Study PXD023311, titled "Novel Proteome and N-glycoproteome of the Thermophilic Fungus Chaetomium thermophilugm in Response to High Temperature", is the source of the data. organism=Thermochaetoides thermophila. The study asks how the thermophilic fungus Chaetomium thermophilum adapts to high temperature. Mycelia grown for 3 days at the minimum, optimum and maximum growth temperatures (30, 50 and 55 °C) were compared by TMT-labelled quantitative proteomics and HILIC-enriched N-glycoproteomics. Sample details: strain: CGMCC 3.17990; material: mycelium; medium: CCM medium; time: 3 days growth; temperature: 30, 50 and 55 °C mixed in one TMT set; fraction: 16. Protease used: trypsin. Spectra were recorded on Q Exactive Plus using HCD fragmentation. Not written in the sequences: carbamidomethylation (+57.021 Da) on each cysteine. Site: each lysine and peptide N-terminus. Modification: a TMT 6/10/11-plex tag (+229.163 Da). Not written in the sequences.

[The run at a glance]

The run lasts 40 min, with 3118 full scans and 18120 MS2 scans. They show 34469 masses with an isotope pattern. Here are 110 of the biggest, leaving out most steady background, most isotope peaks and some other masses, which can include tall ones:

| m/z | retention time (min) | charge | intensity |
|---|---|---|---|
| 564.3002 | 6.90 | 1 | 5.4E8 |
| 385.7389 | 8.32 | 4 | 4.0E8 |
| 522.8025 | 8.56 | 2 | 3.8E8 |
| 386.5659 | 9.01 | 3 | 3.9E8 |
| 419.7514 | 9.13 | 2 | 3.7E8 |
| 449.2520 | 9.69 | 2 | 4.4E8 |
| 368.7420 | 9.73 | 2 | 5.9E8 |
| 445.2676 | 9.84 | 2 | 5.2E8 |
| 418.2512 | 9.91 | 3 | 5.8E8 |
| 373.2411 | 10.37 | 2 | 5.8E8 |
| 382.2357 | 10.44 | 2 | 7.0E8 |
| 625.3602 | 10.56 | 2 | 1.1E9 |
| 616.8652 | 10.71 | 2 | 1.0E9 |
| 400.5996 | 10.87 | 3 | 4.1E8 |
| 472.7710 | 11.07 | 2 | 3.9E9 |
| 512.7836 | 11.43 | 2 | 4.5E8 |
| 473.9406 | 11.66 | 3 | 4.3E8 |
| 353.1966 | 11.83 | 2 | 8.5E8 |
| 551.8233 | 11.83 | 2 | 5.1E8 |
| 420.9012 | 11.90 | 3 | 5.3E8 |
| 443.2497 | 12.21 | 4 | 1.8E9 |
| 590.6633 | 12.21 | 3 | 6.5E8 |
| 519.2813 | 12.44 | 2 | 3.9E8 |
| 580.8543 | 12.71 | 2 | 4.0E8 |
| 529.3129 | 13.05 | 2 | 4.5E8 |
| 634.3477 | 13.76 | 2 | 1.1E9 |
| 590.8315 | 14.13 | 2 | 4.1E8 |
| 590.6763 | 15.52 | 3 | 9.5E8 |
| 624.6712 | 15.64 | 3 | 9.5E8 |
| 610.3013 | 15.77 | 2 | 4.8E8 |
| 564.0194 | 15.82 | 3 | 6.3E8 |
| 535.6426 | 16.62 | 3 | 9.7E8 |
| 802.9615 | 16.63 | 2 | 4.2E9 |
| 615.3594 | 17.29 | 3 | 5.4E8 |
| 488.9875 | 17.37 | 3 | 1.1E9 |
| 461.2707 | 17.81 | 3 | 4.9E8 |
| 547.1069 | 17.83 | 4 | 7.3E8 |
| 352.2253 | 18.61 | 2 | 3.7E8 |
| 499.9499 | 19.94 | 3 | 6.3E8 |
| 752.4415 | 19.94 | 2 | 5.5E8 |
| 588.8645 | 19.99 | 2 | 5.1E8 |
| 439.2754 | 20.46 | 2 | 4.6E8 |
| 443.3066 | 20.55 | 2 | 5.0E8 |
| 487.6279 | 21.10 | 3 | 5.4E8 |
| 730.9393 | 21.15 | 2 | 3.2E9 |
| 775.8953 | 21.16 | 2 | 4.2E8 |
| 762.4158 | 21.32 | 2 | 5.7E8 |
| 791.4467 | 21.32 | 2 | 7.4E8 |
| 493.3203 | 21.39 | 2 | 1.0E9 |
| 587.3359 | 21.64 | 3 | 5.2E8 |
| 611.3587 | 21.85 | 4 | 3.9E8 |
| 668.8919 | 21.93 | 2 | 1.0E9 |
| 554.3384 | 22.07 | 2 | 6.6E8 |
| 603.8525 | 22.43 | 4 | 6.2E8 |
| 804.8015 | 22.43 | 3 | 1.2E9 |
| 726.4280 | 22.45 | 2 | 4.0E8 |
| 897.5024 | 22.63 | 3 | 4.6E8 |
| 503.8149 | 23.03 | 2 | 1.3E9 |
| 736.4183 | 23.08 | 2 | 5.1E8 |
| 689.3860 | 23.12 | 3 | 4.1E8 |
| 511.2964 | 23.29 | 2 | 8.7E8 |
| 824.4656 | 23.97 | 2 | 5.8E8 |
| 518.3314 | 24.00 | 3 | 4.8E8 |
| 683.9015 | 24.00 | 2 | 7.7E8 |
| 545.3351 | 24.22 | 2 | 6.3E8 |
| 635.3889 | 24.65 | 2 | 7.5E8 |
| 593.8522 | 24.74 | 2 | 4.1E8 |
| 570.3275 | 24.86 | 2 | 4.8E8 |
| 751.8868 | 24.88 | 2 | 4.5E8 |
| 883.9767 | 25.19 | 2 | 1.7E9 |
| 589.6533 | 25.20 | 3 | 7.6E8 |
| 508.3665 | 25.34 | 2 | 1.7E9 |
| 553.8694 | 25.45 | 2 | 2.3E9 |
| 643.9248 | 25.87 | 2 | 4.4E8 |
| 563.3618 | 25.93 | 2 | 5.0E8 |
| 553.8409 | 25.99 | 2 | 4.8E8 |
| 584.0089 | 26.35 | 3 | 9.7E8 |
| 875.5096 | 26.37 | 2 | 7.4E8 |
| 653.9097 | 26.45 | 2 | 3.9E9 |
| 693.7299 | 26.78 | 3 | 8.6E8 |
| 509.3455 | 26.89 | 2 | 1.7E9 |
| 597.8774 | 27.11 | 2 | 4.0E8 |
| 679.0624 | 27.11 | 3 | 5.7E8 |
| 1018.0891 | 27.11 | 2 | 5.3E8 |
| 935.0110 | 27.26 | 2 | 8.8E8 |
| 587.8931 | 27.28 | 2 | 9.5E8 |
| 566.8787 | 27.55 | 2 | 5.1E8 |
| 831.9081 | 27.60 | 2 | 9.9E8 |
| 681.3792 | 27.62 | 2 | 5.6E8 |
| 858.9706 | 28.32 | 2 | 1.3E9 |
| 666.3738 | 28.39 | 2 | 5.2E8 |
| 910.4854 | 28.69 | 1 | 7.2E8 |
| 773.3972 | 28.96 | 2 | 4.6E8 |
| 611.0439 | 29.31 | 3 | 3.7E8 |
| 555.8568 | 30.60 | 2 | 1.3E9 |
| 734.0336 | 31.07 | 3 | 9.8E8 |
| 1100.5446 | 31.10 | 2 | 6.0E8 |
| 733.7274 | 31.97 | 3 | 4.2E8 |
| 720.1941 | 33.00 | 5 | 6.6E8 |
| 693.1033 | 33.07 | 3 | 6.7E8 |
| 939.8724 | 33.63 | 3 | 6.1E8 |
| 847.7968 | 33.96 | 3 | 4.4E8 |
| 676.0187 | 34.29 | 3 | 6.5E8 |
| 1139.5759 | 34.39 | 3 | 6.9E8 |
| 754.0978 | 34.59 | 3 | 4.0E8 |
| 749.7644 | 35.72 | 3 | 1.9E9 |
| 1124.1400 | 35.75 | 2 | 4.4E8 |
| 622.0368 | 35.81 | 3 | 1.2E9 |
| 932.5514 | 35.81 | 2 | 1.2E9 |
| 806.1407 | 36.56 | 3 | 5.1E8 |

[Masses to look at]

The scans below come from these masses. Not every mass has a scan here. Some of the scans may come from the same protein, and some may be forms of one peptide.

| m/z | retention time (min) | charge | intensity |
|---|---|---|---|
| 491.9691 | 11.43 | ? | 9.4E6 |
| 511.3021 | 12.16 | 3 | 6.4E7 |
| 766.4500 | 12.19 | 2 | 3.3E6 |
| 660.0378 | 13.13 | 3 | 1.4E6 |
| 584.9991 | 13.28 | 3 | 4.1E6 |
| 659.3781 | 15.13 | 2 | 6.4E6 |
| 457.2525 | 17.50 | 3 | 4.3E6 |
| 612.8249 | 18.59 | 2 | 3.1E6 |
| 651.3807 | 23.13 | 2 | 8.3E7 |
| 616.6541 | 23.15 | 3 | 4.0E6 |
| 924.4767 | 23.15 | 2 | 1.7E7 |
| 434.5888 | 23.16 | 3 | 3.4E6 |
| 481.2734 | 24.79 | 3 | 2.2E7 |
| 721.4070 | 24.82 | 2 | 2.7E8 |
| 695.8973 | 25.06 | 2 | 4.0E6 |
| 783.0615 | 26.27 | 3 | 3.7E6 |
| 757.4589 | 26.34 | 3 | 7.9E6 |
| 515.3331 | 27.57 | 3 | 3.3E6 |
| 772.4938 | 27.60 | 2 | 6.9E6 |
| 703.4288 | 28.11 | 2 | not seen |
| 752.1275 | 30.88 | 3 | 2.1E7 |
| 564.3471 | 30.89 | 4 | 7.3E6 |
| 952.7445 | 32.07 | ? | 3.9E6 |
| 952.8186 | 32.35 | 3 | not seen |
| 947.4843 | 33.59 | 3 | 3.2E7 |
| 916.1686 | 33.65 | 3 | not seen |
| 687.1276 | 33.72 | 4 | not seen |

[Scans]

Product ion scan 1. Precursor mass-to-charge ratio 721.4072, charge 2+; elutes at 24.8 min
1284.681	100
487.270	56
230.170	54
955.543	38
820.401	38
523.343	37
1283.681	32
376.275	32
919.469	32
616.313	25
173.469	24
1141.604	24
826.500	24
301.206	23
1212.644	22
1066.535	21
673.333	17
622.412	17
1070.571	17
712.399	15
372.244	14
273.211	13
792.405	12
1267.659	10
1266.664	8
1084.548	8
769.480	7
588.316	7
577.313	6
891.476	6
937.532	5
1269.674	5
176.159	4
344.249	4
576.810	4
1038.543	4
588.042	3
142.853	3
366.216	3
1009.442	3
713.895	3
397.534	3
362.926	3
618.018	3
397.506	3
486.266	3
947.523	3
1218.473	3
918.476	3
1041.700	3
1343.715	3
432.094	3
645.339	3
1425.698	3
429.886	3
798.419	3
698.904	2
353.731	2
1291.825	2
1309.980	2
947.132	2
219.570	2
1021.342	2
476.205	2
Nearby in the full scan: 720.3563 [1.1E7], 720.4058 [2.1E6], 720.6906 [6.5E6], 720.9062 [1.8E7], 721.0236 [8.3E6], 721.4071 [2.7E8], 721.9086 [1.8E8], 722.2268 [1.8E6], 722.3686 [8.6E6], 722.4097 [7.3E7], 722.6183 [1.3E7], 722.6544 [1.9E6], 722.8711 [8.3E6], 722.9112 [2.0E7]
Candidate: AADEGFVFK (99%)
Protein: O-methyltransferase C-terminal domain-containing protein (CTHT_0014040, G0S1L6, Chaetomium thermophilum)
Peaks accounted for: 487.270 (b3); 230.170 (whole tag); 955.543 (y6); 820.401 (b6); 523.343 (y2); 376.275 (y1); 919.469 (b7); 616.313 (b4); 1141.604 (y8); 826.500 (y5); 301.206 (b1); 1066.535 (b8); 673.333 (b5); 622.412 (y3); 1070.571 (y7); 712.399 (parent-H2O++); 372.244 (b2); 273.211 (a1); 792.405 (a6); 769.480 (y4); 588.316 (a4); 891.476 (a7); 937.532 (y6-H2O); 344.249 (a2); 1038.543 (a8); 645.339 (a5)

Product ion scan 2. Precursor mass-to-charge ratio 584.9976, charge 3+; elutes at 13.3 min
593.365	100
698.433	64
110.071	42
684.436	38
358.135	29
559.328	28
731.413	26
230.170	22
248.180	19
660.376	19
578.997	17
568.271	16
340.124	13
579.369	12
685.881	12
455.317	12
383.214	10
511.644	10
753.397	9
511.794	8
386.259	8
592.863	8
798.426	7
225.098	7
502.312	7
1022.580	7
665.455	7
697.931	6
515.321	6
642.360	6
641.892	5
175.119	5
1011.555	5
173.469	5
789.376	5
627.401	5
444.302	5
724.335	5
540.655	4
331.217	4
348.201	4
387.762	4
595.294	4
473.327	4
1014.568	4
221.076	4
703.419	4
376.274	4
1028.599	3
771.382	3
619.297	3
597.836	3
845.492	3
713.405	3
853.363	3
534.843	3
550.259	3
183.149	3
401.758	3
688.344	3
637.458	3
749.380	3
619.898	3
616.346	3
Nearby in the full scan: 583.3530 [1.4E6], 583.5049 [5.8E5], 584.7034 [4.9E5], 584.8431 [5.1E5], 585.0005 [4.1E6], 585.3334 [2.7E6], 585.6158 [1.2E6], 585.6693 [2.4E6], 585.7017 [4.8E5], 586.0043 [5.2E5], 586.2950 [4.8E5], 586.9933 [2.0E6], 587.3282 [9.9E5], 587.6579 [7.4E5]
Candidate: TIDTAPKPIHSD (99%)
Protein: O-methyltransferase C-terminal domain-containing protein (CTHT_0014040, G0S1L6, Chaetomium thermophilum)
Peaks accounted for: 593.365 (b7++); 698.433 (b9++); 110.071 (Imm-H); 358.135 (y3); 559.328 (b3); 731.413 (b5); 230.170 (whole tag); 660.376 (b4); 578.997 (parent-H2O+++); 568.271 (y5); 340.124 (y3-H2O); 455.317 (internal PK); 511.794 (y7++); 225.098 (internal HS); 1022.580 (y7); 665.455 (internal PKPI); 642.360 (b4-H2O); 641.892 (b8++); 627.401 (internal TAPK); 444.302 (b2); 331.217 (b1); 348.201 (internal PIH); 221.076 (y2); 703.419 (a5); 597.836 (y9++); 713.405 (b5-H2O); 550.259 (y5-H2O)

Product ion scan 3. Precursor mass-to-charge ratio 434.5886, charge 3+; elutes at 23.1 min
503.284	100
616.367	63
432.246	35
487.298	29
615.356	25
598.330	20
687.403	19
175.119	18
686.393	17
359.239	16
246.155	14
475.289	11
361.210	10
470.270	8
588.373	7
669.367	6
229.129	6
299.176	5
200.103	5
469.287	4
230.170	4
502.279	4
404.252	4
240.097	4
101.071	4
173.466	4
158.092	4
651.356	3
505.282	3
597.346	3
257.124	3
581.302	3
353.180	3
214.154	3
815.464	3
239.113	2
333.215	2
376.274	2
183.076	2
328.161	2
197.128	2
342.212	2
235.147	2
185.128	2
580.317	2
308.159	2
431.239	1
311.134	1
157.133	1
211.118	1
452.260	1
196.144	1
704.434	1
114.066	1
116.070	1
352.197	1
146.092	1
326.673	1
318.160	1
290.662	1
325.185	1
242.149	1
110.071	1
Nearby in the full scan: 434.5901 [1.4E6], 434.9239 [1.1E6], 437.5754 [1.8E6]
Candidate: MAALAQQIAR (99%)
Protein: O-methyltransferase C-terminal domain-containing protein (CTHT_0014040, G0S1L6, Chaetomium thermophilum)
Peaks accounted for: 503.284 (b3); 616.367 (b4); 432.246 (b2); 487.298 (y4); 615.356 (y5); 598.330 (y5-NH3); 687.403 (b5); 175.119 (y1); 686.393 (y6); 359.239 (y3); 246.155 (y2); 475.289 (a3); 361.210 (b1); 470.270 (y4-NH3); 588.373 (a4); 669.367 (y6-NH3); 229.129 (y2-NH3); 200.103 (internal AQ); 469.287 (y4-H2O); 230.170 (whole tag); 404.252 (a2); 101.071 (Imm-Q); 158.092 (y1-NH3); 257.124 (internal QQ); 214.154 (internal QI-CO); 815.464 (b6); 333.215 (a1); 328.161 (internal AQQ); 342.212 (y3-NH3); 185.128 (internal AL); 157.133 (internal AL-CO); 242.149 (internal QI)

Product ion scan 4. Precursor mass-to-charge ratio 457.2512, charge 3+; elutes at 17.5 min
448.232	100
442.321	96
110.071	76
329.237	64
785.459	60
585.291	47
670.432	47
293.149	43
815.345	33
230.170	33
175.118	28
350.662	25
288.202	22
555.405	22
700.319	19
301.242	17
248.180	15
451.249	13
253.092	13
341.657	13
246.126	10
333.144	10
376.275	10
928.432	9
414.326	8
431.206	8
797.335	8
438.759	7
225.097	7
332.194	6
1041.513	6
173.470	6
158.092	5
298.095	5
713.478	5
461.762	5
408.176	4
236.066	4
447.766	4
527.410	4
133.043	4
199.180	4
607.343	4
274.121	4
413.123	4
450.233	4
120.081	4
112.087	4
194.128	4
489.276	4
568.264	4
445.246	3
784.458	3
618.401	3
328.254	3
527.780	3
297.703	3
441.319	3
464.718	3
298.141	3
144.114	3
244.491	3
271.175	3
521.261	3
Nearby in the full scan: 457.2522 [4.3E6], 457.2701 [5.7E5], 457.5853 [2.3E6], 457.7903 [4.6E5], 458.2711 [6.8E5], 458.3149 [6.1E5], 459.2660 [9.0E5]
Candidate: VLIN[Deamidated]DHCLR (99%)
Protein: O-methyltransferase C-terminal domain-containing protein (CTHT_0014040, G0S1L6, Chaetomium thermophilum)
Peaks accounted for: 448.232 (y3); 442.321 (b2); 110.071 (Imm-H); 329.237 (b1); 785.459 (b5); 585.291 (y4); 670.432 (b4); 293.149 (y4++); 815.345 (y6); 230.170 (whole tag); 175.118 (y1); 350.662 (y5++); 288.202 (y2); 555.405 (b3); 700.319 (y5); 301.242 (a1); 451.249 (parent-H2O+++); 253.092 (internal DH); 341.657 (y5-H2O++); 246.126 (internal CL-CO); 928.432 (y7); 414.326 (a2); 431.206 (y3-NH3); 797.335 (y6-H2O); 225.097 (internal DH-CO); 1041.513 (y8); 158.092 (y1-NH3); 298.095 (internal HC); 461.762 (b6++); 408.176 (y6++); 527.410 (a3); 133.043 (Imm-C(cam)); 274.121 (internal CL); 413.123 (internal DHC); 112.087 (Imm-R-NH3); 568.264 (y4-NH3); 464.718 (y7++); 271.175 (y2-NH3); 521.261 (y8++)

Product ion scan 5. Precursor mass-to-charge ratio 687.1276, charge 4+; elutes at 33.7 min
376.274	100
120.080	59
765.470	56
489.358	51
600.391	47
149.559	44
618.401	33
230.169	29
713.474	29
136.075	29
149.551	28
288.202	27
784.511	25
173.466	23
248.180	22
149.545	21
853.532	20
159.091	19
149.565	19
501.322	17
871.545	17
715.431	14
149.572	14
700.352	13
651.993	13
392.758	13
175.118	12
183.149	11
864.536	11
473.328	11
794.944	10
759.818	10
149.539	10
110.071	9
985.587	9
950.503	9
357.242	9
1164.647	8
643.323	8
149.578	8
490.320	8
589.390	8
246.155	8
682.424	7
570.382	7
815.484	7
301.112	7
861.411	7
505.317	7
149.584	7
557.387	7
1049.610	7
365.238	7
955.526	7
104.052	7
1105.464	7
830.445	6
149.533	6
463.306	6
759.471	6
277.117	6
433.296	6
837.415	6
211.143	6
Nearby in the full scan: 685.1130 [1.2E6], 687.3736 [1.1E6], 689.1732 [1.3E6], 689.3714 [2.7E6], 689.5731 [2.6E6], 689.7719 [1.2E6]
Candidate: ASIVLASFGSAQGYN[Deamidated]GQVFEIK (85%) or another sequence or form (15%)
Protein: Oligosaccharyltransferase subunit-like protein (CTHT_0056540, G0SCA6, Chaetomium thermophilum)
Peaks accounted for: 376.274 (y1); 120.080 (Imm-F); 765.470 (y4); 489.358 (y2); 600.391 (b4); 618.401 (y3); 230.169 (whole tag); 713.474 (b5); 136.075 (Imm-Y); 784.511 (b6); 853.532 (b7-H2O); 501.322 (b3); 871.545 (b7); 864.536 (y5); 473.328 (a3); 1164.647 (y8); 301.112 (internal N[Deamidated]GQ); 1049.610 (y7); 277.117 (internal FE)

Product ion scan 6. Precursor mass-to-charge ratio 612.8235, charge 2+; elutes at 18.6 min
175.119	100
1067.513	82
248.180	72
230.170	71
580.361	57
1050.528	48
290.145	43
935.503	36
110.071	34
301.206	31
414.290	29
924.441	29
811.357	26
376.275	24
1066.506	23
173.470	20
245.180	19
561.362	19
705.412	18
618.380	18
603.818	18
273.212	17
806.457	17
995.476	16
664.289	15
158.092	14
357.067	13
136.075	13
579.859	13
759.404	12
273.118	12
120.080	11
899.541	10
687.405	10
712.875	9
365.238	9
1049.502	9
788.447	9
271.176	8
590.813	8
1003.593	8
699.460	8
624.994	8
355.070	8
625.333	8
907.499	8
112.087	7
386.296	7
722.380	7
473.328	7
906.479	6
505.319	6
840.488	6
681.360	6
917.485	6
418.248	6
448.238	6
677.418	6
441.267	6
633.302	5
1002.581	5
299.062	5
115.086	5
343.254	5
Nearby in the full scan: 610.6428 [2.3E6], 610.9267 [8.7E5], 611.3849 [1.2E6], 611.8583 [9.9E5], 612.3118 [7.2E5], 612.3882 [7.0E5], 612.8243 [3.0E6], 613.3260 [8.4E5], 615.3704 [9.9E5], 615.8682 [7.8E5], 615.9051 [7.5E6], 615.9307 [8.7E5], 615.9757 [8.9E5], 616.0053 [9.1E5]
Candidate: ALFGSTEDR (99%)
Protein: HECT-type E3 ubiquitin transferase (CTHT_0005350, G0RY44, Chaetomium thermophilum)
Peaks accounted for: 175.119 (y1); 230.170 (whole tag); 1050.528 (b8); 290.145 (y2); 935.503 (b7); 301.206 (b1); 414.290 (b2); 924.441 (y8); 811.357 (y7); 561.362 (b3); 705.412 (b5); 618.380 (b4); 603.818 (parent-H2O++); 273.212 (a1); 806.457 (b6); 664.289 (y6); 158.092 (y1-NH3); 273.118 (y2-NH3); 120.080 (Imm-F); 687.405 (b5-H2O); 788.447 (b6-H2O); 112.087 (Imm-R-NH3); 386.296 (a2); 917.485 (b7-H2O); 677.418 (a5)

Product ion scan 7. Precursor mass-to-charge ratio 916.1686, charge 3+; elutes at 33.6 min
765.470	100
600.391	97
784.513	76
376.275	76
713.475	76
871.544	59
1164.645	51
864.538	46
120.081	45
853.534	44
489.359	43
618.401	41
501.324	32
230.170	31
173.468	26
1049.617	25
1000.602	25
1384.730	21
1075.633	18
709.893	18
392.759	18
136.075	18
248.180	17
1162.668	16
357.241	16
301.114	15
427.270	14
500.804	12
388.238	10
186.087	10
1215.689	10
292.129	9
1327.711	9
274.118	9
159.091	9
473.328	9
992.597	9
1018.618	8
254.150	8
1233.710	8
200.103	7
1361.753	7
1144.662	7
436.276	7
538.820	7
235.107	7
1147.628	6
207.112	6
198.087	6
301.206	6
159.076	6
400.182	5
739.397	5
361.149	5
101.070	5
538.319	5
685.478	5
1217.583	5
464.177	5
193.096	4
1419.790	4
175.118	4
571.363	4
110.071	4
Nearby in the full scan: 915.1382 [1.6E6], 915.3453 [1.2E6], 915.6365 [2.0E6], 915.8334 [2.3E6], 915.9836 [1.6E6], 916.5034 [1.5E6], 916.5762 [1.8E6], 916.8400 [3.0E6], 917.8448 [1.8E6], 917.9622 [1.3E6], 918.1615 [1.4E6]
Candidate: ASIVLASFGSAQGYN[Deamidated]GQVFEIK as its M+1 isotope (90%)
Protein: Oligosaccharyltransferase subunit-like protein (CTHT_0056540, G0SCA6, Chaetomium thermophilum)
Peaks accounted for: 765.470 (y4); 600.391 (b4); 784.513 (b6); 376.275 (y1); 713.475 (b5); 871.544 (b7); 1164.645 (y8); 864.538 (y5); 120.081 (Imm-F); 853.534 (b7-H2O); 489.359 (y2); 618.401 (y3); 501.324 (b3); 230.170 (whole tag); 1049.617 (y7); 1000.602 (b8-H2O); 1384.730 (y10); 1075.633 (b9); 136.075 (Imm-Y); 1162.668 (b10); 301.114 (internal N[Deamidated]GQ); 388.238 (b2); 186.087 (internal QG); 1215.689 (b11-H2O); 292.129 (internal SFG); 1327.711 (y9); 274.118 (internal SFG-H2O); 473.328 (a3); 992.597 (y6); 1018.618 (b8); 1233.710 (b11); 200.103 (internal AQ); 1361.753 (b12); 1144.662 (b10-H2O); 235.107 (internal SF); 1147.628 (y8-NH3); 207.112 (internal SF-CO); 301.206 (b1); 159.076 (internal AS); 400.182 (internal N[Deamidated]GQV); 101.070 (Imm-Q); 685.478 (a5); 464.177 (internal QGYN[Deamidated])

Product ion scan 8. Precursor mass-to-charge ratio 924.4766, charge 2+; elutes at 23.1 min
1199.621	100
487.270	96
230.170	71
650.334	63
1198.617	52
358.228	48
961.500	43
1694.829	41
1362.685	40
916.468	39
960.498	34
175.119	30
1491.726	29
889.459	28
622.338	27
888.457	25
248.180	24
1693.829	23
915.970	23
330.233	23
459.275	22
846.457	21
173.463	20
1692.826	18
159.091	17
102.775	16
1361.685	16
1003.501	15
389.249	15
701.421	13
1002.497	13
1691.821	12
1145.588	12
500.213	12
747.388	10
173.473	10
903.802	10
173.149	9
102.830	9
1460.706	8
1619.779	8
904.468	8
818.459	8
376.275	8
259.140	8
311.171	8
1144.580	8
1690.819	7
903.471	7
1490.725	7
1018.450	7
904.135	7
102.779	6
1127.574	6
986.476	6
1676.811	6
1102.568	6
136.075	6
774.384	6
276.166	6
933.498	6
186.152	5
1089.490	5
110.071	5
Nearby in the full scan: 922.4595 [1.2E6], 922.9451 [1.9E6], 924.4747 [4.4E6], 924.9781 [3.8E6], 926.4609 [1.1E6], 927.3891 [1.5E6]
Candidate: QEYPVNPSWEITR (99%)
Protein: Uncharacterized protein (CTHT_0052720, G0SDR5, Chaetomium thermophilum)
Peaks accounted for: 487.270 (b2); 230.170 (whole tag); 650.334 (b3); 1198.617 (y10); 358.228 (b1); 916.468 (parent-NH3++ 13C); 960.498 (b6); 175.119 (y1); 889.459 (y7 13C); 622.338 (a3); 888.457 (y7); 915.970 (parent-NH3++); 330.233 (a1); 459.275 (a2); 846.457 (b5); 159.091 (Imm-W); 1361.685 (y11); 1003.501 (y8 13C); 389.249 (y3); 1002.497 (y8); 500.213 (internal PSWE); 747.388 (b4); 818.459 (a5); 259.140 (y2-NH3); 311.171 (internal PVN); 1144.580 (b8); 1490.725 (y12); 136.075 (Imm-Y); 774.384 (y6-NH3); 276.166 (y2)

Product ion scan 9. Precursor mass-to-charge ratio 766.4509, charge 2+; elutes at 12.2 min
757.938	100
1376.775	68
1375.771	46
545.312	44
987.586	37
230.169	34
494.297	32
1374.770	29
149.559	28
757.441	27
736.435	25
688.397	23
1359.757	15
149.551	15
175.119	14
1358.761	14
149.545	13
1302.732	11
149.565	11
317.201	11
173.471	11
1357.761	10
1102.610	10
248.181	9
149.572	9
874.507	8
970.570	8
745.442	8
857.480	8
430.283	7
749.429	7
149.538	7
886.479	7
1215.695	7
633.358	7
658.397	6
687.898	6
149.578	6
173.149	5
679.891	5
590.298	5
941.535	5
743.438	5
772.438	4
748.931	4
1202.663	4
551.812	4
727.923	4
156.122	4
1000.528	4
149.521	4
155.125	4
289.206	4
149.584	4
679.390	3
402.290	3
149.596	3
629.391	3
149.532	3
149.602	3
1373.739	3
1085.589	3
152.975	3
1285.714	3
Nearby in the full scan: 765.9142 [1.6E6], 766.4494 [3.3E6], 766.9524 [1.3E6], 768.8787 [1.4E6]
Candidate: SLDINNNKR (99%)
Protein: Putative cell wall protein (CTHT_0063570, G0SEF6, Chaetomium thermophilum)
Peaks accounted for: 757.938 (parent-NH3++); 545.312 (b3); 987.586 (y6); 230.169 (whole tag); 494.297 (y6++); 757.441 (parent-H2O++); 1359.757 (b8 13C2); 175.119 (y1); 1358.761 (b8 13C); 317.201 (b1); 1357.761 (b8); 1102.610 (y7); 874.507 (y5); 970.570 (y6-NH3); 857.480 (y5-NH3); 430.283 (b2); 886.479 (b6); 1215.695 (y8); 658.397 (b4); 679.891 (b8++ 13C); 743.438 (y4-NH3); 772.438 (b5); 551.812 (y7++); 1000.528 (b7); 289.206 (a1); 679.390 (b8++); 402.290 (a2); 629.391 (y3-NH3); 1085.589 (y7-NH3)

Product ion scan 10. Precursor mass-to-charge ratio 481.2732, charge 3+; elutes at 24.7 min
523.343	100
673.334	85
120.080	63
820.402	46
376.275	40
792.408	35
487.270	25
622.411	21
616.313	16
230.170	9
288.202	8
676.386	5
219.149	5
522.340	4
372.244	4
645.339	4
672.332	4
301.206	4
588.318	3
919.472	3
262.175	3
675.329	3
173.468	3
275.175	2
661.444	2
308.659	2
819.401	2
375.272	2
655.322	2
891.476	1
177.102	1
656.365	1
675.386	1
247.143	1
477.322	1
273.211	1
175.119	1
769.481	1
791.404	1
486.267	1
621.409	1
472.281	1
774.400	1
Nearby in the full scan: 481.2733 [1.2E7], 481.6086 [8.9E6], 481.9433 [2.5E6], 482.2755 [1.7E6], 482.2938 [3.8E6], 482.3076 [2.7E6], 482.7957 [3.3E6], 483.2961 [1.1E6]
The same neutral mass as scan 1, at another charge and at about the same time. The peaks in common include that scan's b4, b5, b6, b7, y1, y2, y3 and y4.
Candidate: AADEGFVFK (99%)
Protein: O-methyltransferase C-terminal domain-containing protein (CTHT_0014040, G0S1L6, Chaetomium thermophilum)
Peaks accounted for: 523.343 (y2); 673.334 (b5); 120.080 (Imm-F); 820.402 (b6); 376.275 (y1); 792.408 (a6); 487.270 (b3); 622.411 (y3); 616.313 (b4); 230.170 (whole tag); 219.149 (internal FV-CO); 372.244 (b2); 645.339 (a5); 301.206 (b1); 588.318 (a4); 919.472 (b7); 262.175 (y2++); 655.322 (b5-H2O); 891.476 (a7); 247.143 (internal FV); 273.211 (a1); 769.481 (y4)

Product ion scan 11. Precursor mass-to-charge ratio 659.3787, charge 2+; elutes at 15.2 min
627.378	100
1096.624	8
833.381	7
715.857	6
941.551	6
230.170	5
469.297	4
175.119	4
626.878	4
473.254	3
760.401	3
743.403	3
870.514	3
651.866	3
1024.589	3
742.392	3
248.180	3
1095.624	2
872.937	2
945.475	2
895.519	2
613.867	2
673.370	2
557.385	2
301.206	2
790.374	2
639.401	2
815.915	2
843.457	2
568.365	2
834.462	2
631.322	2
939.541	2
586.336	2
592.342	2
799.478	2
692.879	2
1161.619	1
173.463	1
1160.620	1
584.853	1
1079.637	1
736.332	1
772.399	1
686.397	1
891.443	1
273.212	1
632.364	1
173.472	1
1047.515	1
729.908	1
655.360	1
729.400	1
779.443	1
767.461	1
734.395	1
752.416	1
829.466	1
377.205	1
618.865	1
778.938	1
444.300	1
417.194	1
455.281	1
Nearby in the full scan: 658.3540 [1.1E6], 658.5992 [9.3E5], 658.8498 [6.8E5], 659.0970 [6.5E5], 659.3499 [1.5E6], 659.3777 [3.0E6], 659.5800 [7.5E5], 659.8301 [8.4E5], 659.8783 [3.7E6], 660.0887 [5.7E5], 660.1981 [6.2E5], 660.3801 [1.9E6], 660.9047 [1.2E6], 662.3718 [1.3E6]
Against scan 3, the neutral mass is about 16.00 Da heavier. Recurring here: that scan's y1 and y6. Shifted by that mass: that scan's b1 to 377.205, b4 to 632.364.
Candidate: M[Oxidation]AALAQQIAR (90%)
Protein: O-methyltransferase C-terminal domain-containing protein (CTHT_0014040, G0S1L6, Chaetomium thermophilum)
Peaks accounted for: 627.378 (parent-CH4SO++); 941.551 (y9); 230.170 (whole tag); 175.119 (y1); 870.514 (y8); 895.519 (b7-CH4SO); 639.401 (b5-CH4SO); 568.365 (b4-CH4SO); 799.478 (y7); 1079.637 (b9-CH4SO); 686.397 (y6); 632.364 (b4); 767.461 (b6-CH4SO); 377.205 (b1); 455.281 (b3-CH4SO)

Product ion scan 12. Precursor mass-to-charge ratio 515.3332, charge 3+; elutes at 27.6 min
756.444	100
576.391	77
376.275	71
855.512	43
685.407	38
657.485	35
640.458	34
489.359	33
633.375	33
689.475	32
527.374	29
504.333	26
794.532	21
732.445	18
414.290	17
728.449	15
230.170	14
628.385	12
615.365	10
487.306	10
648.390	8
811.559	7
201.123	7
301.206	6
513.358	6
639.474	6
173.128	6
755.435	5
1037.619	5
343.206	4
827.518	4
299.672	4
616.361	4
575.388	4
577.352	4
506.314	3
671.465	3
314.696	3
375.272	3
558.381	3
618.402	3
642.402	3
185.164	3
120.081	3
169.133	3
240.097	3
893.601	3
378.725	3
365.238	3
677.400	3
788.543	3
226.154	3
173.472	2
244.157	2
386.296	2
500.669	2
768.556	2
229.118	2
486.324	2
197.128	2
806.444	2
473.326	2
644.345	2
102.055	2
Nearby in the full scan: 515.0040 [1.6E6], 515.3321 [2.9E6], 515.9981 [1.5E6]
Candidate: AIVDGAVLSIK (99%)
Protein: Neutral ceramidase (CTHT_0052330, G0SDM7, Chaetomium thermophilum)
Peaks accounted for: 756.444 (b6); 576.391 (y3); 376.275 (y1); 855.512 (b7); 685.407 (b5); 489.359 (y2); 689.475 (y4); 414.290 (b2); 728.449 (a6); 230.170 (whole tag); 628.385 (b4); 201.123 (internal LS); 301.206 (b1); 513.358 (b3); 173.128 (internal LS-CO); 1037.619 (b9-H2O); 827.518 (a7); 671.465 (y4-H2O); 558.381 (y3-H2O); 788.543 (y5); 386.296 (a2)

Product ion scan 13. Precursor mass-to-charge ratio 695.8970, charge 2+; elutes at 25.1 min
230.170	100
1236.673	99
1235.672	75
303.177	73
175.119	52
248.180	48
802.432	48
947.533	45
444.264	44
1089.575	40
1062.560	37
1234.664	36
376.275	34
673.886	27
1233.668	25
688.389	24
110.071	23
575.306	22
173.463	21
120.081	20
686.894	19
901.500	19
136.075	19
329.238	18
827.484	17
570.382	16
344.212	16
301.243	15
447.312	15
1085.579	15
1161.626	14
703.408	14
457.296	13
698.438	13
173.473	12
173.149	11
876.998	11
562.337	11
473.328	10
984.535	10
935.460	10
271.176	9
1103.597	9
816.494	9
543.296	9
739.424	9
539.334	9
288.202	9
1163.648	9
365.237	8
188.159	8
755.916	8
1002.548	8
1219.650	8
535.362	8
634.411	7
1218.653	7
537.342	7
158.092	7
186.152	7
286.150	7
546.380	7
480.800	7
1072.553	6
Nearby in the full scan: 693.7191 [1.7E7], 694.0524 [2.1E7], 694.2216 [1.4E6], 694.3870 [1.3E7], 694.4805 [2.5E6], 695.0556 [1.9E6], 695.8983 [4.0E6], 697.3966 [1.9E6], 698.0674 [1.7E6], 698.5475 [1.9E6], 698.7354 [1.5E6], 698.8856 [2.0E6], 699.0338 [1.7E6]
Candidate: VDMINVTTIR (99%)
Protein: Putative cell wall protein (CTHT_0063570, G0SEF6, Chaetomium thermophilum)
Peaks accounted for: 230.170 (whole tag); 175.119 (y1); 802.432 (b5); 947.533 (y8); 444.264 (b2); 1062.560 (y9); 688.389 (b4); 575.306 (b3); 686.894 (parent-H2O++); 901.500 (b6); 329.238 (b1); 301.243 (a1); 1085.579 (b8-H2O); 703.408 (y6); 984.535 (b7-H2O); 271.176 (y2-NH3); 1103.597 (b8); 816.494 (y7); 288.202 (y2); 1002.548 (b7); 158.092 (y1-NH3)

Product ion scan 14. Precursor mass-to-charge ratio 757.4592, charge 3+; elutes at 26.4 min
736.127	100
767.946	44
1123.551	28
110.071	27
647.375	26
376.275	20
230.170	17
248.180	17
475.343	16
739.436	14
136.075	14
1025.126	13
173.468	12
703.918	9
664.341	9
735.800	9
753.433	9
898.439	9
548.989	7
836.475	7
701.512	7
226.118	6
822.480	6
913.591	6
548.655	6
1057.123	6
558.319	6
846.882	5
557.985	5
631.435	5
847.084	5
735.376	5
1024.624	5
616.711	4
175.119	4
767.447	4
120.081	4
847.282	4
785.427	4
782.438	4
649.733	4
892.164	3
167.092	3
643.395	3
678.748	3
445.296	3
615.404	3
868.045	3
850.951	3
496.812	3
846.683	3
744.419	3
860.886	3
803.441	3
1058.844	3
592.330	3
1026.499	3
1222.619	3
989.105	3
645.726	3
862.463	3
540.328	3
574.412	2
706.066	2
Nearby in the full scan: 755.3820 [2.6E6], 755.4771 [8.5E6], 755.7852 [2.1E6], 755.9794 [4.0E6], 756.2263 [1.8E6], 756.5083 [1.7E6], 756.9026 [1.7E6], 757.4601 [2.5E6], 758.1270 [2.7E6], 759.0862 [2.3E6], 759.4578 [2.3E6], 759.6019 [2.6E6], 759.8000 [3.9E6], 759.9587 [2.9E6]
Candidate: SGVGIAAM[Oxidation]GVLRPDLIVK (90%)
Protein: V-type proton ATPase proteolipid subunit (CTHT_0066820, G0SGM1, Chaetomium thermophilum)
Peaks accounted for: 736.127 (parent-CH4SO+++); 376.275 (y1); 230.170 (whole tag); 475.343 (y2); 701.512 (y4); 913.591 (y6); 785.427 (b14++); 643.395 (b5); 445.296 (a3); 615.404 (a5)

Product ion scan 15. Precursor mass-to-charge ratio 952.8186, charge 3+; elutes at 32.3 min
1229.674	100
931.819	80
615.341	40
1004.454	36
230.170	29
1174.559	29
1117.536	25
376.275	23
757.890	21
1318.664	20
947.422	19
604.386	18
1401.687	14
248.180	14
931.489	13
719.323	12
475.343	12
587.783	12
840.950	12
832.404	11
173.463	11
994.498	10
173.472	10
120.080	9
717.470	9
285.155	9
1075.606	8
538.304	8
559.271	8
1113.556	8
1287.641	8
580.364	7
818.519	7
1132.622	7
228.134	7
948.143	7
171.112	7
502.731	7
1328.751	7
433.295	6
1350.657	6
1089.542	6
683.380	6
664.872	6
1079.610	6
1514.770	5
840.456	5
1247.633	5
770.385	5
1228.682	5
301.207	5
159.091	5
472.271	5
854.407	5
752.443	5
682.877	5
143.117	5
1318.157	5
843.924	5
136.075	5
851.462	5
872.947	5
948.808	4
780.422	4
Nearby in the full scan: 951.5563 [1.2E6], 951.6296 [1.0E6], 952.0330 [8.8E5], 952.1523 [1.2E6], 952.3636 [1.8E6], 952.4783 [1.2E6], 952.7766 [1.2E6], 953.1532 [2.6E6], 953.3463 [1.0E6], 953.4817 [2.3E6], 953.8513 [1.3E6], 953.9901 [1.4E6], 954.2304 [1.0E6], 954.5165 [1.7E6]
Candidate: AGFQFAFDTVDREPM[Oxidation]FATFGK (90%)
Protein: O-methyltransferase C-terminal domain-containing protein (CTHT_0014040, G0S1L6, Chaetomium thermophilum)
Peaks accounted for: 615.341 (b4-H2O); 230.170 (whole tag); 376.275 (y1); 931.489 (parent-CH4SO+++); 994.498 (y15-H2O++); 120.080 (Imm-F); 1113.556 (b8); 580.364 (y3); 433.295 (y2); 1079.610 (y8-CH4SO); 301.207 (b1); 752.443 (y5); 851.462 (b6); 780.422 (b5)

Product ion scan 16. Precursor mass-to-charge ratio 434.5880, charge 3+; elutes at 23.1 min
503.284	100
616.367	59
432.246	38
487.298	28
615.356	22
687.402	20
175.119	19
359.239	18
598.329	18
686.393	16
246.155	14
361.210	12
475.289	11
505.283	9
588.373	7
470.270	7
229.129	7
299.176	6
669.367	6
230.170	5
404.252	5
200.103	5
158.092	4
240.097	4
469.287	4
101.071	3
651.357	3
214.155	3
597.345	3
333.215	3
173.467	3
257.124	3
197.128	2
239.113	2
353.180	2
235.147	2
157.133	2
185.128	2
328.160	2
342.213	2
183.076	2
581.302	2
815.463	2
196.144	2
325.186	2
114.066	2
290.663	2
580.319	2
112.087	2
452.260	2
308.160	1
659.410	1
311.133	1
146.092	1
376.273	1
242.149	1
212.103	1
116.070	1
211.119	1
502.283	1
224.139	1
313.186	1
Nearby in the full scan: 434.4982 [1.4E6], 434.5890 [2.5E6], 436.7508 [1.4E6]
Same precursor as scan 3 and at about the same time. Shared peaks include that scan's b5, b6, y1, y2, y3, y4, y5 and y6.
Candidate: MAALAQQIAR (99%)
Protein: O-methyltransferase C-terminal domain-containing protein (CTHT_0014040, G0S1L6, Chaetomium thermophilum)
Peaks accounted for: 503.284 (b3); 616.367 (b4); 432.246 (b2); 487.298 (y4); 615.356 (y5); 687.402 (b5); 175.119 (y1); 359.239 (y3); 598.329 (y5-NH3); 686.393 (y6); 246.155 (y2); 361.210 (b1); 475.289 (a3); 588.373 (a4); 470.270 (y4-NH3); 229.129 (y2-NH3); 669.367 (y6-NH3); 230.170 (whole tag); 404.252 (a2); 200.103 (internal AQ); 158.092 (y1-NH3); 469.287 (y4-H2O); 101.071 (Imm-Q); 214.155 (internal QI-CO); 333.215 (a1); 257.124 (internal QQ); 157.133 (internal AL-CO); 185.128 (internal AL); 328.160 (internal AQQ); 342.213 (y3-NH3); 815.463 (b6); 112.087 (Imm-R-NH3); 659.410 (a5); 242.149 (internal QI); 313.186 (internal LAQ)

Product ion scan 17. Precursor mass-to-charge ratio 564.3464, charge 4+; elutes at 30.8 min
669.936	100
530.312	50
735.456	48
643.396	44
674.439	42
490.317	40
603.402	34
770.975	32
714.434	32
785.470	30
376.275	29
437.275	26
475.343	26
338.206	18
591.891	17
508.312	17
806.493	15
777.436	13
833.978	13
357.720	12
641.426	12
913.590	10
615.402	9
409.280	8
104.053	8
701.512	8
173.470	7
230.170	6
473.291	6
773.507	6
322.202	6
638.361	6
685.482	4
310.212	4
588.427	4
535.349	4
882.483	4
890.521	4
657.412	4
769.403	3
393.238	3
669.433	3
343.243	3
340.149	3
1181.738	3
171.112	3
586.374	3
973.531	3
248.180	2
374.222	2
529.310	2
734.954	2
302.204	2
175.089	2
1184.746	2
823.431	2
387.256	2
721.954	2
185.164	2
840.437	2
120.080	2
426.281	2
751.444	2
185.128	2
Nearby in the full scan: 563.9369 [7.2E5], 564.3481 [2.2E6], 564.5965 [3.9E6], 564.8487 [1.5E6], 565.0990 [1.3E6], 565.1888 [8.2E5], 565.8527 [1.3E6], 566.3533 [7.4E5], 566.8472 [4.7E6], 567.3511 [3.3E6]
Relative to scan 14, the neutral mass is about 16.00 Da lighter. The peaks in common include scan 14's b5, y1, y2, y4 and y6. Moved by the same mass, divided by the ion's charge: that scan's b14++ to 777.436.
Candidate: SGVGIAAMGVLRPDLIVK (99%)
Protein: V-type proton ATPase proteolipid subunit (CTHT_0066820, G0SGM1, Chaetomium thermophilum)
Peaks accounted for: 669.936 (y10++); 530.312 (b4); 735.456 (y11++); 643.396 (b5); 770.975 (y12++); 714.434 (b6); 785.470 (b7); 376.275 (y1); 475.343 (y2); 591.891 (y8++); 806.493 (y13++); 777.436 (b14++); 833.978 (b15++); 641.426 (y9++); 913.590 (y6); 615.402 (a5); 104.053 (Imm-M); 701.512 (y4); 230.170 (whole tag); 473.291 (b3); 588.427 (y3); 535.349 (y7++); 890.521 (b16++); 171.112 (internal GI); 973.531 (b9); 374.222 (b2); 426.281 (internal GVLR); 185.128 (internal IA)

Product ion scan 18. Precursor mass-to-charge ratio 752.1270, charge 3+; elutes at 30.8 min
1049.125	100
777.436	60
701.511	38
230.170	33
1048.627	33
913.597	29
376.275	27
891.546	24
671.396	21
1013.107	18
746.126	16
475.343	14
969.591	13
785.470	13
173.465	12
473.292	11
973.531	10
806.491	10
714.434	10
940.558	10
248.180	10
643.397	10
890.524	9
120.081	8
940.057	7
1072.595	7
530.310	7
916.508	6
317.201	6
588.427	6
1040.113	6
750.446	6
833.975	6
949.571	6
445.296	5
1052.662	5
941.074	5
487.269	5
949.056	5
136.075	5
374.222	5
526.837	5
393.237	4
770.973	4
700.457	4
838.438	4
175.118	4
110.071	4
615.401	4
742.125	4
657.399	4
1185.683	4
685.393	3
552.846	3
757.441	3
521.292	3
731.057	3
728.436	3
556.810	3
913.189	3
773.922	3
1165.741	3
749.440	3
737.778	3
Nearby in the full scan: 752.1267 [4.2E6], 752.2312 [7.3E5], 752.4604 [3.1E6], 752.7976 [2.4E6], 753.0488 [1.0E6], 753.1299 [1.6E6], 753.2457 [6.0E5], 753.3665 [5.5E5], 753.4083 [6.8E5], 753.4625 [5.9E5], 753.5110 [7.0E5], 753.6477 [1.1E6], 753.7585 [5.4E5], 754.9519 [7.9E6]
Same neutral mass as scan 17, in a different charge state and at about the same time. Shared peaks include scan 17's b16++, y1, y2, y3, y4, y6, y12++ and y13++.
Candidate: SGVGIAAMGVLRPDLIVK (99%)
Protein: V-type proton ATPase proteolipid subunit (CTHT_0066820, G0SGM1, Chaetomium thermophilum)
Peaks accounted for: 777.436 (b14++); 701.511 (y4); 230.170 (whole tag); 913.597 (y6); 376.275 (y1); 891.546 (y15++); 671.396 (b12++); 746.126 (parent-H2O+++); 475.343 (y2); 969.591 (y17++); 785.470 (b7); 473.292 (b3); 973.531 (b9); 806.491 (y13++); 714.434 (b6); 940.558 (b17++ 13C); 643.397 (b5); 890.524 (b16++); 940.057 (b17++); 1072.595 (b10); 530.310 (b4); 916.508 (b8); 317.201 (b1); 588.427 (y3); 833.975 (b15++); 445.296 (a3); 1052.662 (y7-NH3); 941.074 (y16++); 374.222 (b2); 526.837 (y7-NH3++); 770.973 (y12++); 615.401 (a5); 1185.683 (b11); 1165.741 (y8-NH3)

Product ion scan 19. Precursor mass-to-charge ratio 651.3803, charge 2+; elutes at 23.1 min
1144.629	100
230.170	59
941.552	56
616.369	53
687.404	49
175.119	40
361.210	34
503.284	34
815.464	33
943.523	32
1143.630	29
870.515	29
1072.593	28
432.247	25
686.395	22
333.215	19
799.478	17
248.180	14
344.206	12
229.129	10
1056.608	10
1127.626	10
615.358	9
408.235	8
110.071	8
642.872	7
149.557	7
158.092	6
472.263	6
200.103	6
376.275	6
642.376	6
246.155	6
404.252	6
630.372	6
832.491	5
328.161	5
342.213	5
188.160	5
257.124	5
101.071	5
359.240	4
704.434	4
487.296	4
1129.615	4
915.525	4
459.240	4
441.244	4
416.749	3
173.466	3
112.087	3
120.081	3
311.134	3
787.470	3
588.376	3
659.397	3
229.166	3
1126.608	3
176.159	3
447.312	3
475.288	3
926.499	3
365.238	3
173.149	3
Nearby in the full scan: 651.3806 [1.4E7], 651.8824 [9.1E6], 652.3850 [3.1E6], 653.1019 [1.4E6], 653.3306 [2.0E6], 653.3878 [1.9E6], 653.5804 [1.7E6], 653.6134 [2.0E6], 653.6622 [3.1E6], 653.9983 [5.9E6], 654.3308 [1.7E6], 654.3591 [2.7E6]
Same neutral mass as scan 3, in a different charge state and at about the same time. Shared peaks include that scan's b5, b6, y1, y2, y3, y4, y5 and y6.
Candidate: MAALAQQIAR (99%)
Protein: O-methyltransferase C-terminal domain-containing protein (CTHT_0014040, G0S1L6, Chaetomium thermophilum)
Peaks accounted for: 230.170 (whole tag); 941.552 (y9); 616.369 (b4); 687.404 (b5); 175.119 (y1); 361.210 (b1); 503.284 (b3); 815.464 (b6); 943.523 (b7); 870.515 (y8); 432.247 (b2); 686.395 (y6); 333.215 (a1); 799.478 (y7); 229.129 (y2-NH3); 1056.608 (b8); 615.358 (y5); 642.872 (parent-NH3++); 158.092 (y1-NH3); 200.103 (internal AQ); 642.376 (parent-H2O++); 246.155 (y2); 404.252 (a2); 328.161 (internal AQQ); 342.213 (y3-NH3); 257.124 (internal QQ); 101.071 (Imm-Q); 359.240 (y3); 487.296 (y4); 915.525 (a7); 441.244 (internal LAQQ); 112.087 (Imm-R-NH3); 787.470 (a6); 588.376 (a4); 475.288 (a3); 926.499 (b7-NH3)

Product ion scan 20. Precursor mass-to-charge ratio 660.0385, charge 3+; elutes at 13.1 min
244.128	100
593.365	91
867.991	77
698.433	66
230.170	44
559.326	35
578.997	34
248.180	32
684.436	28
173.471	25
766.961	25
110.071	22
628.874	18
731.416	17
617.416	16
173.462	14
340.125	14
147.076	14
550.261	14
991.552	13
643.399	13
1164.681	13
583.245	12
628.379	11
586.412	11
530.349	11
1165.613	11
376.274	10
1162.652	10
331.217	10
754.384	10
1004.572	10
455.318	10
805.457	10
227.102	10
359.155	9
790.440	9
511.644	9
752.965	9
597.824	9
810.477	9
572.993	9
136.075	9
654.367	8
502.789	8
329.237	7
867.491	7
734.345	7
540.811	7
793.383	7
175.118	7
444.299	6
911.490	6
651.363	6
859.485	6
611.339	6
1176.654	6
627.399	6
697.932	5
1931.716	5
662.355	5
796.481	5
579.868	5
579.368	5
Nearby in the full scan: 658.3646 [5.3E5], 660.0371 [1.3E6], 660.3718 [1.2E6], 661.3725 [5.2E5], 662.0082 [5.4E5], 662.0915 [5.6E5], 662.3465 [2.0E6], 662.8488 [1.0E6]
Compared with scan 2, this peptide measures about 225.12 Da heavier. The peaks in common include that scan's b1, b2, b3, b5, b7++ and b9++. Shifted by that mass: that scan's y3 to 583.245 (y5 here), y5 to 793.383 (y7 here).
Candidate: TIDTAPKPIHSDPQ (99%)
Protein: O-methyltransferase C-terminal domain-containing protein (CTHT_0014040, G0S1L6, Chaetomium thermophilum)
Peaks accounted for: 244.128 (y2); 593.365 (b7++); 867.991 (b12++); 698.433 (b9++); 230.170 (whole tag); 559.326 (b3); 766.961 (b10++); 110.071 (Imm-H); 731.416 (b5); 340.125 (internal HSD); 147.076 (y1); 550.261 (internal PIHSD); 583.245 (y5); 331.217 (b1); 455.318 (internal PK); 227.102 (y2-NH3); 359.155 (y3); 810.477 (b11++); 654.367 (parent-NH3+++); 793.383 (y7); 444.299 (b2); 859.485 (b12-NH3++); 627.399 (internal TAPK)

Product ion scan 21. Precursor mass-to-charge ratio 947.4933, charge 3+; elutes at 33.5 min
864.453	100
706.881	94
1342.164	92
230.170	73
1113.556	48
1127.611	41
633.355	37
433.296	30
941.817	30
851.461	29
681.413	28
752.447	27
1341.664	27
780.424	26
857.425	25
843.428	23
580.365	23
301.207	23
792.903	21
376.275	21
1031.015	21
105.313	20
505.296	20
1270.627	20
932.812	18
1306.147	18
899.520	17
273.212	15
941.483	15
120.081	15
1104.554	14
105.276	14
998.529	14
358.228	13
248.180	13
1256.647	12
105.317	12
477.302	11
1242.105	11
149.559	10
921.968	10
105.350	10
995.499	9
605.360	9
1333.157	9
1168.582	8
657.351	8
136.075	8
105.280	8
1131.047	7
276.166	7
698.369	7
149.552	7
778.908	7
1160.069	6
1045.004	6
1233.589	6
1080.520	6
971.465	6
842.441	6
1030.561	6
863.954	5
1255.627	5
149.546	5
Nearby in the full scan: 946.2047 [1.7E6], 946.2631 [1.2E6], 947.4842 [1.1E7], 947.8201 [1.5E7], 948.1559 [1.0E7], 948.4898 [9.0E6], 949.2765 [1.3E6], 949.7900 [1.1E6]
Against scan 15, the neutral mass is about 15.98 Da lighter. The peaks in common include scan 15's b1, b5, b6, b8, y1, y2, y3 and y5.
Candidate: AGFQFAFDTVDREPMFATFGK (90%)
Protein: O-methyltransferase C-terminal domain-containing protein (CTHT_0014040, G0S1L6, Chaetomium thermophilum)
Peaks accounted for: 864.453 (y13++); 706.881 (y10++); 230.170 (whole tag); 1113.556 (b8); 1127.611 (y8); 633.355 (b4); 433.296 (y2); 941.817 (parent-NH3+++); 851.461 (b6); 681.413 (y4); 752.447 (y5); 780.424 (b5); 857.425 (b13++); 580.365 (y3); 301.207 (b1); 792.903 (b12++); 376.275 (y1); 1031.015 (y16++); 505.296 (b3); 1270.627 (y20++); 899.520 (y6); 273.212 (a1); 941.483 (parent-H2O+++); 120.081 (Imm-F); 1104.554 (y17++); 998.529 (b7); 358.228 (b2); 1256.647 (y9); 477.302 (a3); 1242.105 (y19++); 921.968 (y14++); 995.499 (y15++); 605.360 (a4); 1168.582 (y18++); 1131.047 (b18++); 698.369 (y10-NH3++); 1160.069 (y18-NH3++); 1045.004 (b16++); 1080.520 (b17++); 971.465 (b15++); 1030.561 (y7)

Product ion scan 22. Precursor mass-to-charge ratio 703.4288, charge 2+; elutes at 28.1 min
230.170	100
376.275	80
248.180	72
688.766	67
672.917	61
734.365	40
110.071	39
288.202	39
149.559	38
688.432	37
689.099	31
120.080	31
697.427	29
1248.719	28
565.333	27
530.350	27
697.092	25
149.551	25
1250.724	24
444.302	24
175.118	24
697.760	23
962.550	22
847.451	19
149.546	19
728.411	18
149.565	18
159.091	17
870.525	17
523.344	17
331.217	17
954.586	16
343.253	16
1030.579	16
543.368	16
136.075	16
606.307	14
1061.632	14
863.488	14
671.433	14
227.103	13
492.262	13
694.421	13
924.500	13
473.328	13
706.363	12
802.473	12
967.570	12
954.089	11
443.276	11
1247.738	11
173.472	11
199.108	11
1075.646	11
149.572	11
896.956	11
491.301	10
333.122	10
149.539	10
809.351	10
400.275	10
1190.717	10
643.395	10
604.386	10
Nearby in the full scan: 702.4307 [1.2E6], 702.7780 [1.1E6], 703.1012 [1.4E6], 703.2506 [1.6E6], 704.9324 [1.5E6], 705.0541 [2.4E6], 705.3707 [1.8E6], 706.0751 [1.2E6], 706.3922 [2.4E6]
Candidate: TIVQMLDK (99%)
Protein: HECT-type E3 ubiquitin transferase (CTHT_0005350, G0RY44, Chaetomium thermophilum)
Peaks accounted for: 230.170 (whole tag); 376.275 (y1); 444.302 (b2); 962.550 (y6); 331.217 (b1); 1030.579 (b7); 543.368 (b3); 863.488 (y5); 671.433 (b4); 694.421 (parent-H2O++); 802.473 (b5); 1075.646 (y7); 491.301 (y2); 604.386 (y3)

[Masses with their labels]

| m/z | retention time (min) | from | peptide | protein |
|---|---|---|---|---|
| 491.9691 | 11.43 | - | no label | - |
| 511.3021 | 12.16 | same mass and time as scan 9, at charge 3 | SLDINNNKR | Putative cell wall protein (G0SEF6) |
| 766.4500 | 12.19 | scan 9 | SLDINNNKR | Putative cell wall protein (G0SEF6) |
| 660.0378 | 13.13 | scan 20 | TIDTAPKPIHSDPQ | O-methyltransferase C-terminal domain-containing protein (G0S1L6) |
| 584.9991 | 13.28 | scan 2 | TIDTAPKPIHSD | O-methyltransferase C-terminal domain-containing protein (G0S1L6) |
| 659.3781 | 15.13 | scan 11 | M[Oxidation]AALAQQIAR | O-methyltransferase C-terminal domain-containing protein (G0S1L6) |
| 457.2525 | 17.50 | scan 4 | VLIN[Deamidated]DHCLR | O-methyltransferase C-terminal domain-containing protein (G0S1L6) |
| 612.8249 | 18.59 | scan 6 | ALFGSTEDR | HECT-type E3 ubiquitin transferase (G0RY44) |
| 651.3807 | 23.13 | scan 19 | MAALAQQIAR | O-methyltransferase C-terminal domain-containing protein (G0S1L6) |
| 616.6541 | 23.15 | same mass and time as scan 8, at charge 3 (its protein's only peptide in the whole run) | QEYPVNPSWEITR | Uncharacterized protein (G0SDR5) (rests on one peptide) |
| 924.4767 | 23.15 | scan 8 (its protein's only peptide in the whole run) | QEYPVNPSWEITR | Uncharacterized protein (G0SDR5) (rests on one peptide) |
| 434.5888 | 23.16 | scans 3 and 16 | MAALAQQIAR | O-methyltransferase C-terminal domain-containing protein (G0S1L6) |
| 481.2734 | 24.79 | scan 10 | AADEGFVFK | O-methyltransferase C-terminal domain-containing protein (G0S1L6) |
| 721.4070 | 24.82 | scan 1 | AADEGFVFK | O-methyltransferase C-terminal domain-containing protein (G0S1L6) |
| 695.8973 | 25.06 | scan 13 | VDMINVTTIR | Putative cell wall protein (G0SEF6) |
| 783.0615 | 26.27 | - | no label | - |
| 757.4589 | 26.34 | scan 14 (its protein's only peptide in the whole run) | SGVGIAAM[Oxidation]GVLRPDLIVK | V-type proton ATPase proteolipid subunit (G0SGM1) (rests on one peptide) |
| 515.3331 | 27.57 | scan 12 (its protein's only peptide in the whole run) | AIVDGAVLSIK | Neutral ceramidase (G0SDM7) (rests on one peptide) |
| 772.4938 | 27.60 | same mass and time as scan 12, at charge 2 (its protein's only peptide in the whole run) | AIVDGAVLSIK | Neutral ceramidase (G0SDM7) (rests on one peptide) |
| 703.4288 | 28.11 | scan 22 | TIVQMLDK | HECT-type E3 ubiquitin transferase (G0RY44) |
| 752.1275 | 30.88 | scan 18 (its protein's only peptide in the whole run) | SGVGIAAMGVLRPDLIVK | V-type proton ATPase proteolipid subunit (G0SGM1) (rests on one peptide) |
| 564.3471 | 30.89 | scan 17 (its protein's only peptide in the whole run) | SGVGIAAMGVLRPDLIVK | V-type proton ATPase proteolipid subunit (G0SGM1) (rests on one peptide) |
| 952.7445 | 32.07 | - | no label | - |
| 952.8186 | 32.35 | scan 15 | AGFQFAFDTVDREPM[Oxidation]FATFGK | O-methyltransferase C-terminal domain-containing protein (G0S1L6) |
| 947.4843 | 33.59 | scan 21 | AGFQFAFDTVDREPMFATFGK | O-methyltransferase C-terminal domain-containing protein (G0S1L6) |
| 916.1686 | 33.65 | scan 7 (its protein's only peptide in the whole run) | ASIVLASFGSAQGYN[Deamidated]GQVFEIK as its M+1 isotope | Oligosaccharyltransferase subunit-like protein (G0SCA6) (rests on one peptide) |
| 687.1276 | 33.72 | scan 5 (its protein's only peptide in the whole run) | ASIVLASFGSAQGYN[Deamidated]GQVFEIK | Oligosaccharyltransferase subunit-like protein (G0SCA6) (rests on one peptide) |

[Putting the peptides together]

- Scans 1, 2, 3, 4, 10, 11, 15, 16, 19, 20 and 21: 6 peptides of O-methyltransferase C-terminal domain-containing protein (CTHT_0014040, G0S1L6, Chaetomium thermophilum). These scans cover residues 87-96, 272-292, 369-382, 437-445 and 485-493 of its 523 residues.
- Scans 6 and 22: 2 peptides of HECT-type E3 ubiquitin transferase (CTHT_0005350, G0RY44, Chaetomium thermophilum). These scans cover residues 400-408 and 3106-3113 of its 4034 residues.
- Scans 9 and 13: 2 peptides of Putative cell wall protein (CTHT_0063570, G0SEF6, Chaetomium thermophilum). These scans cover residues 145-163 of its 400 residues.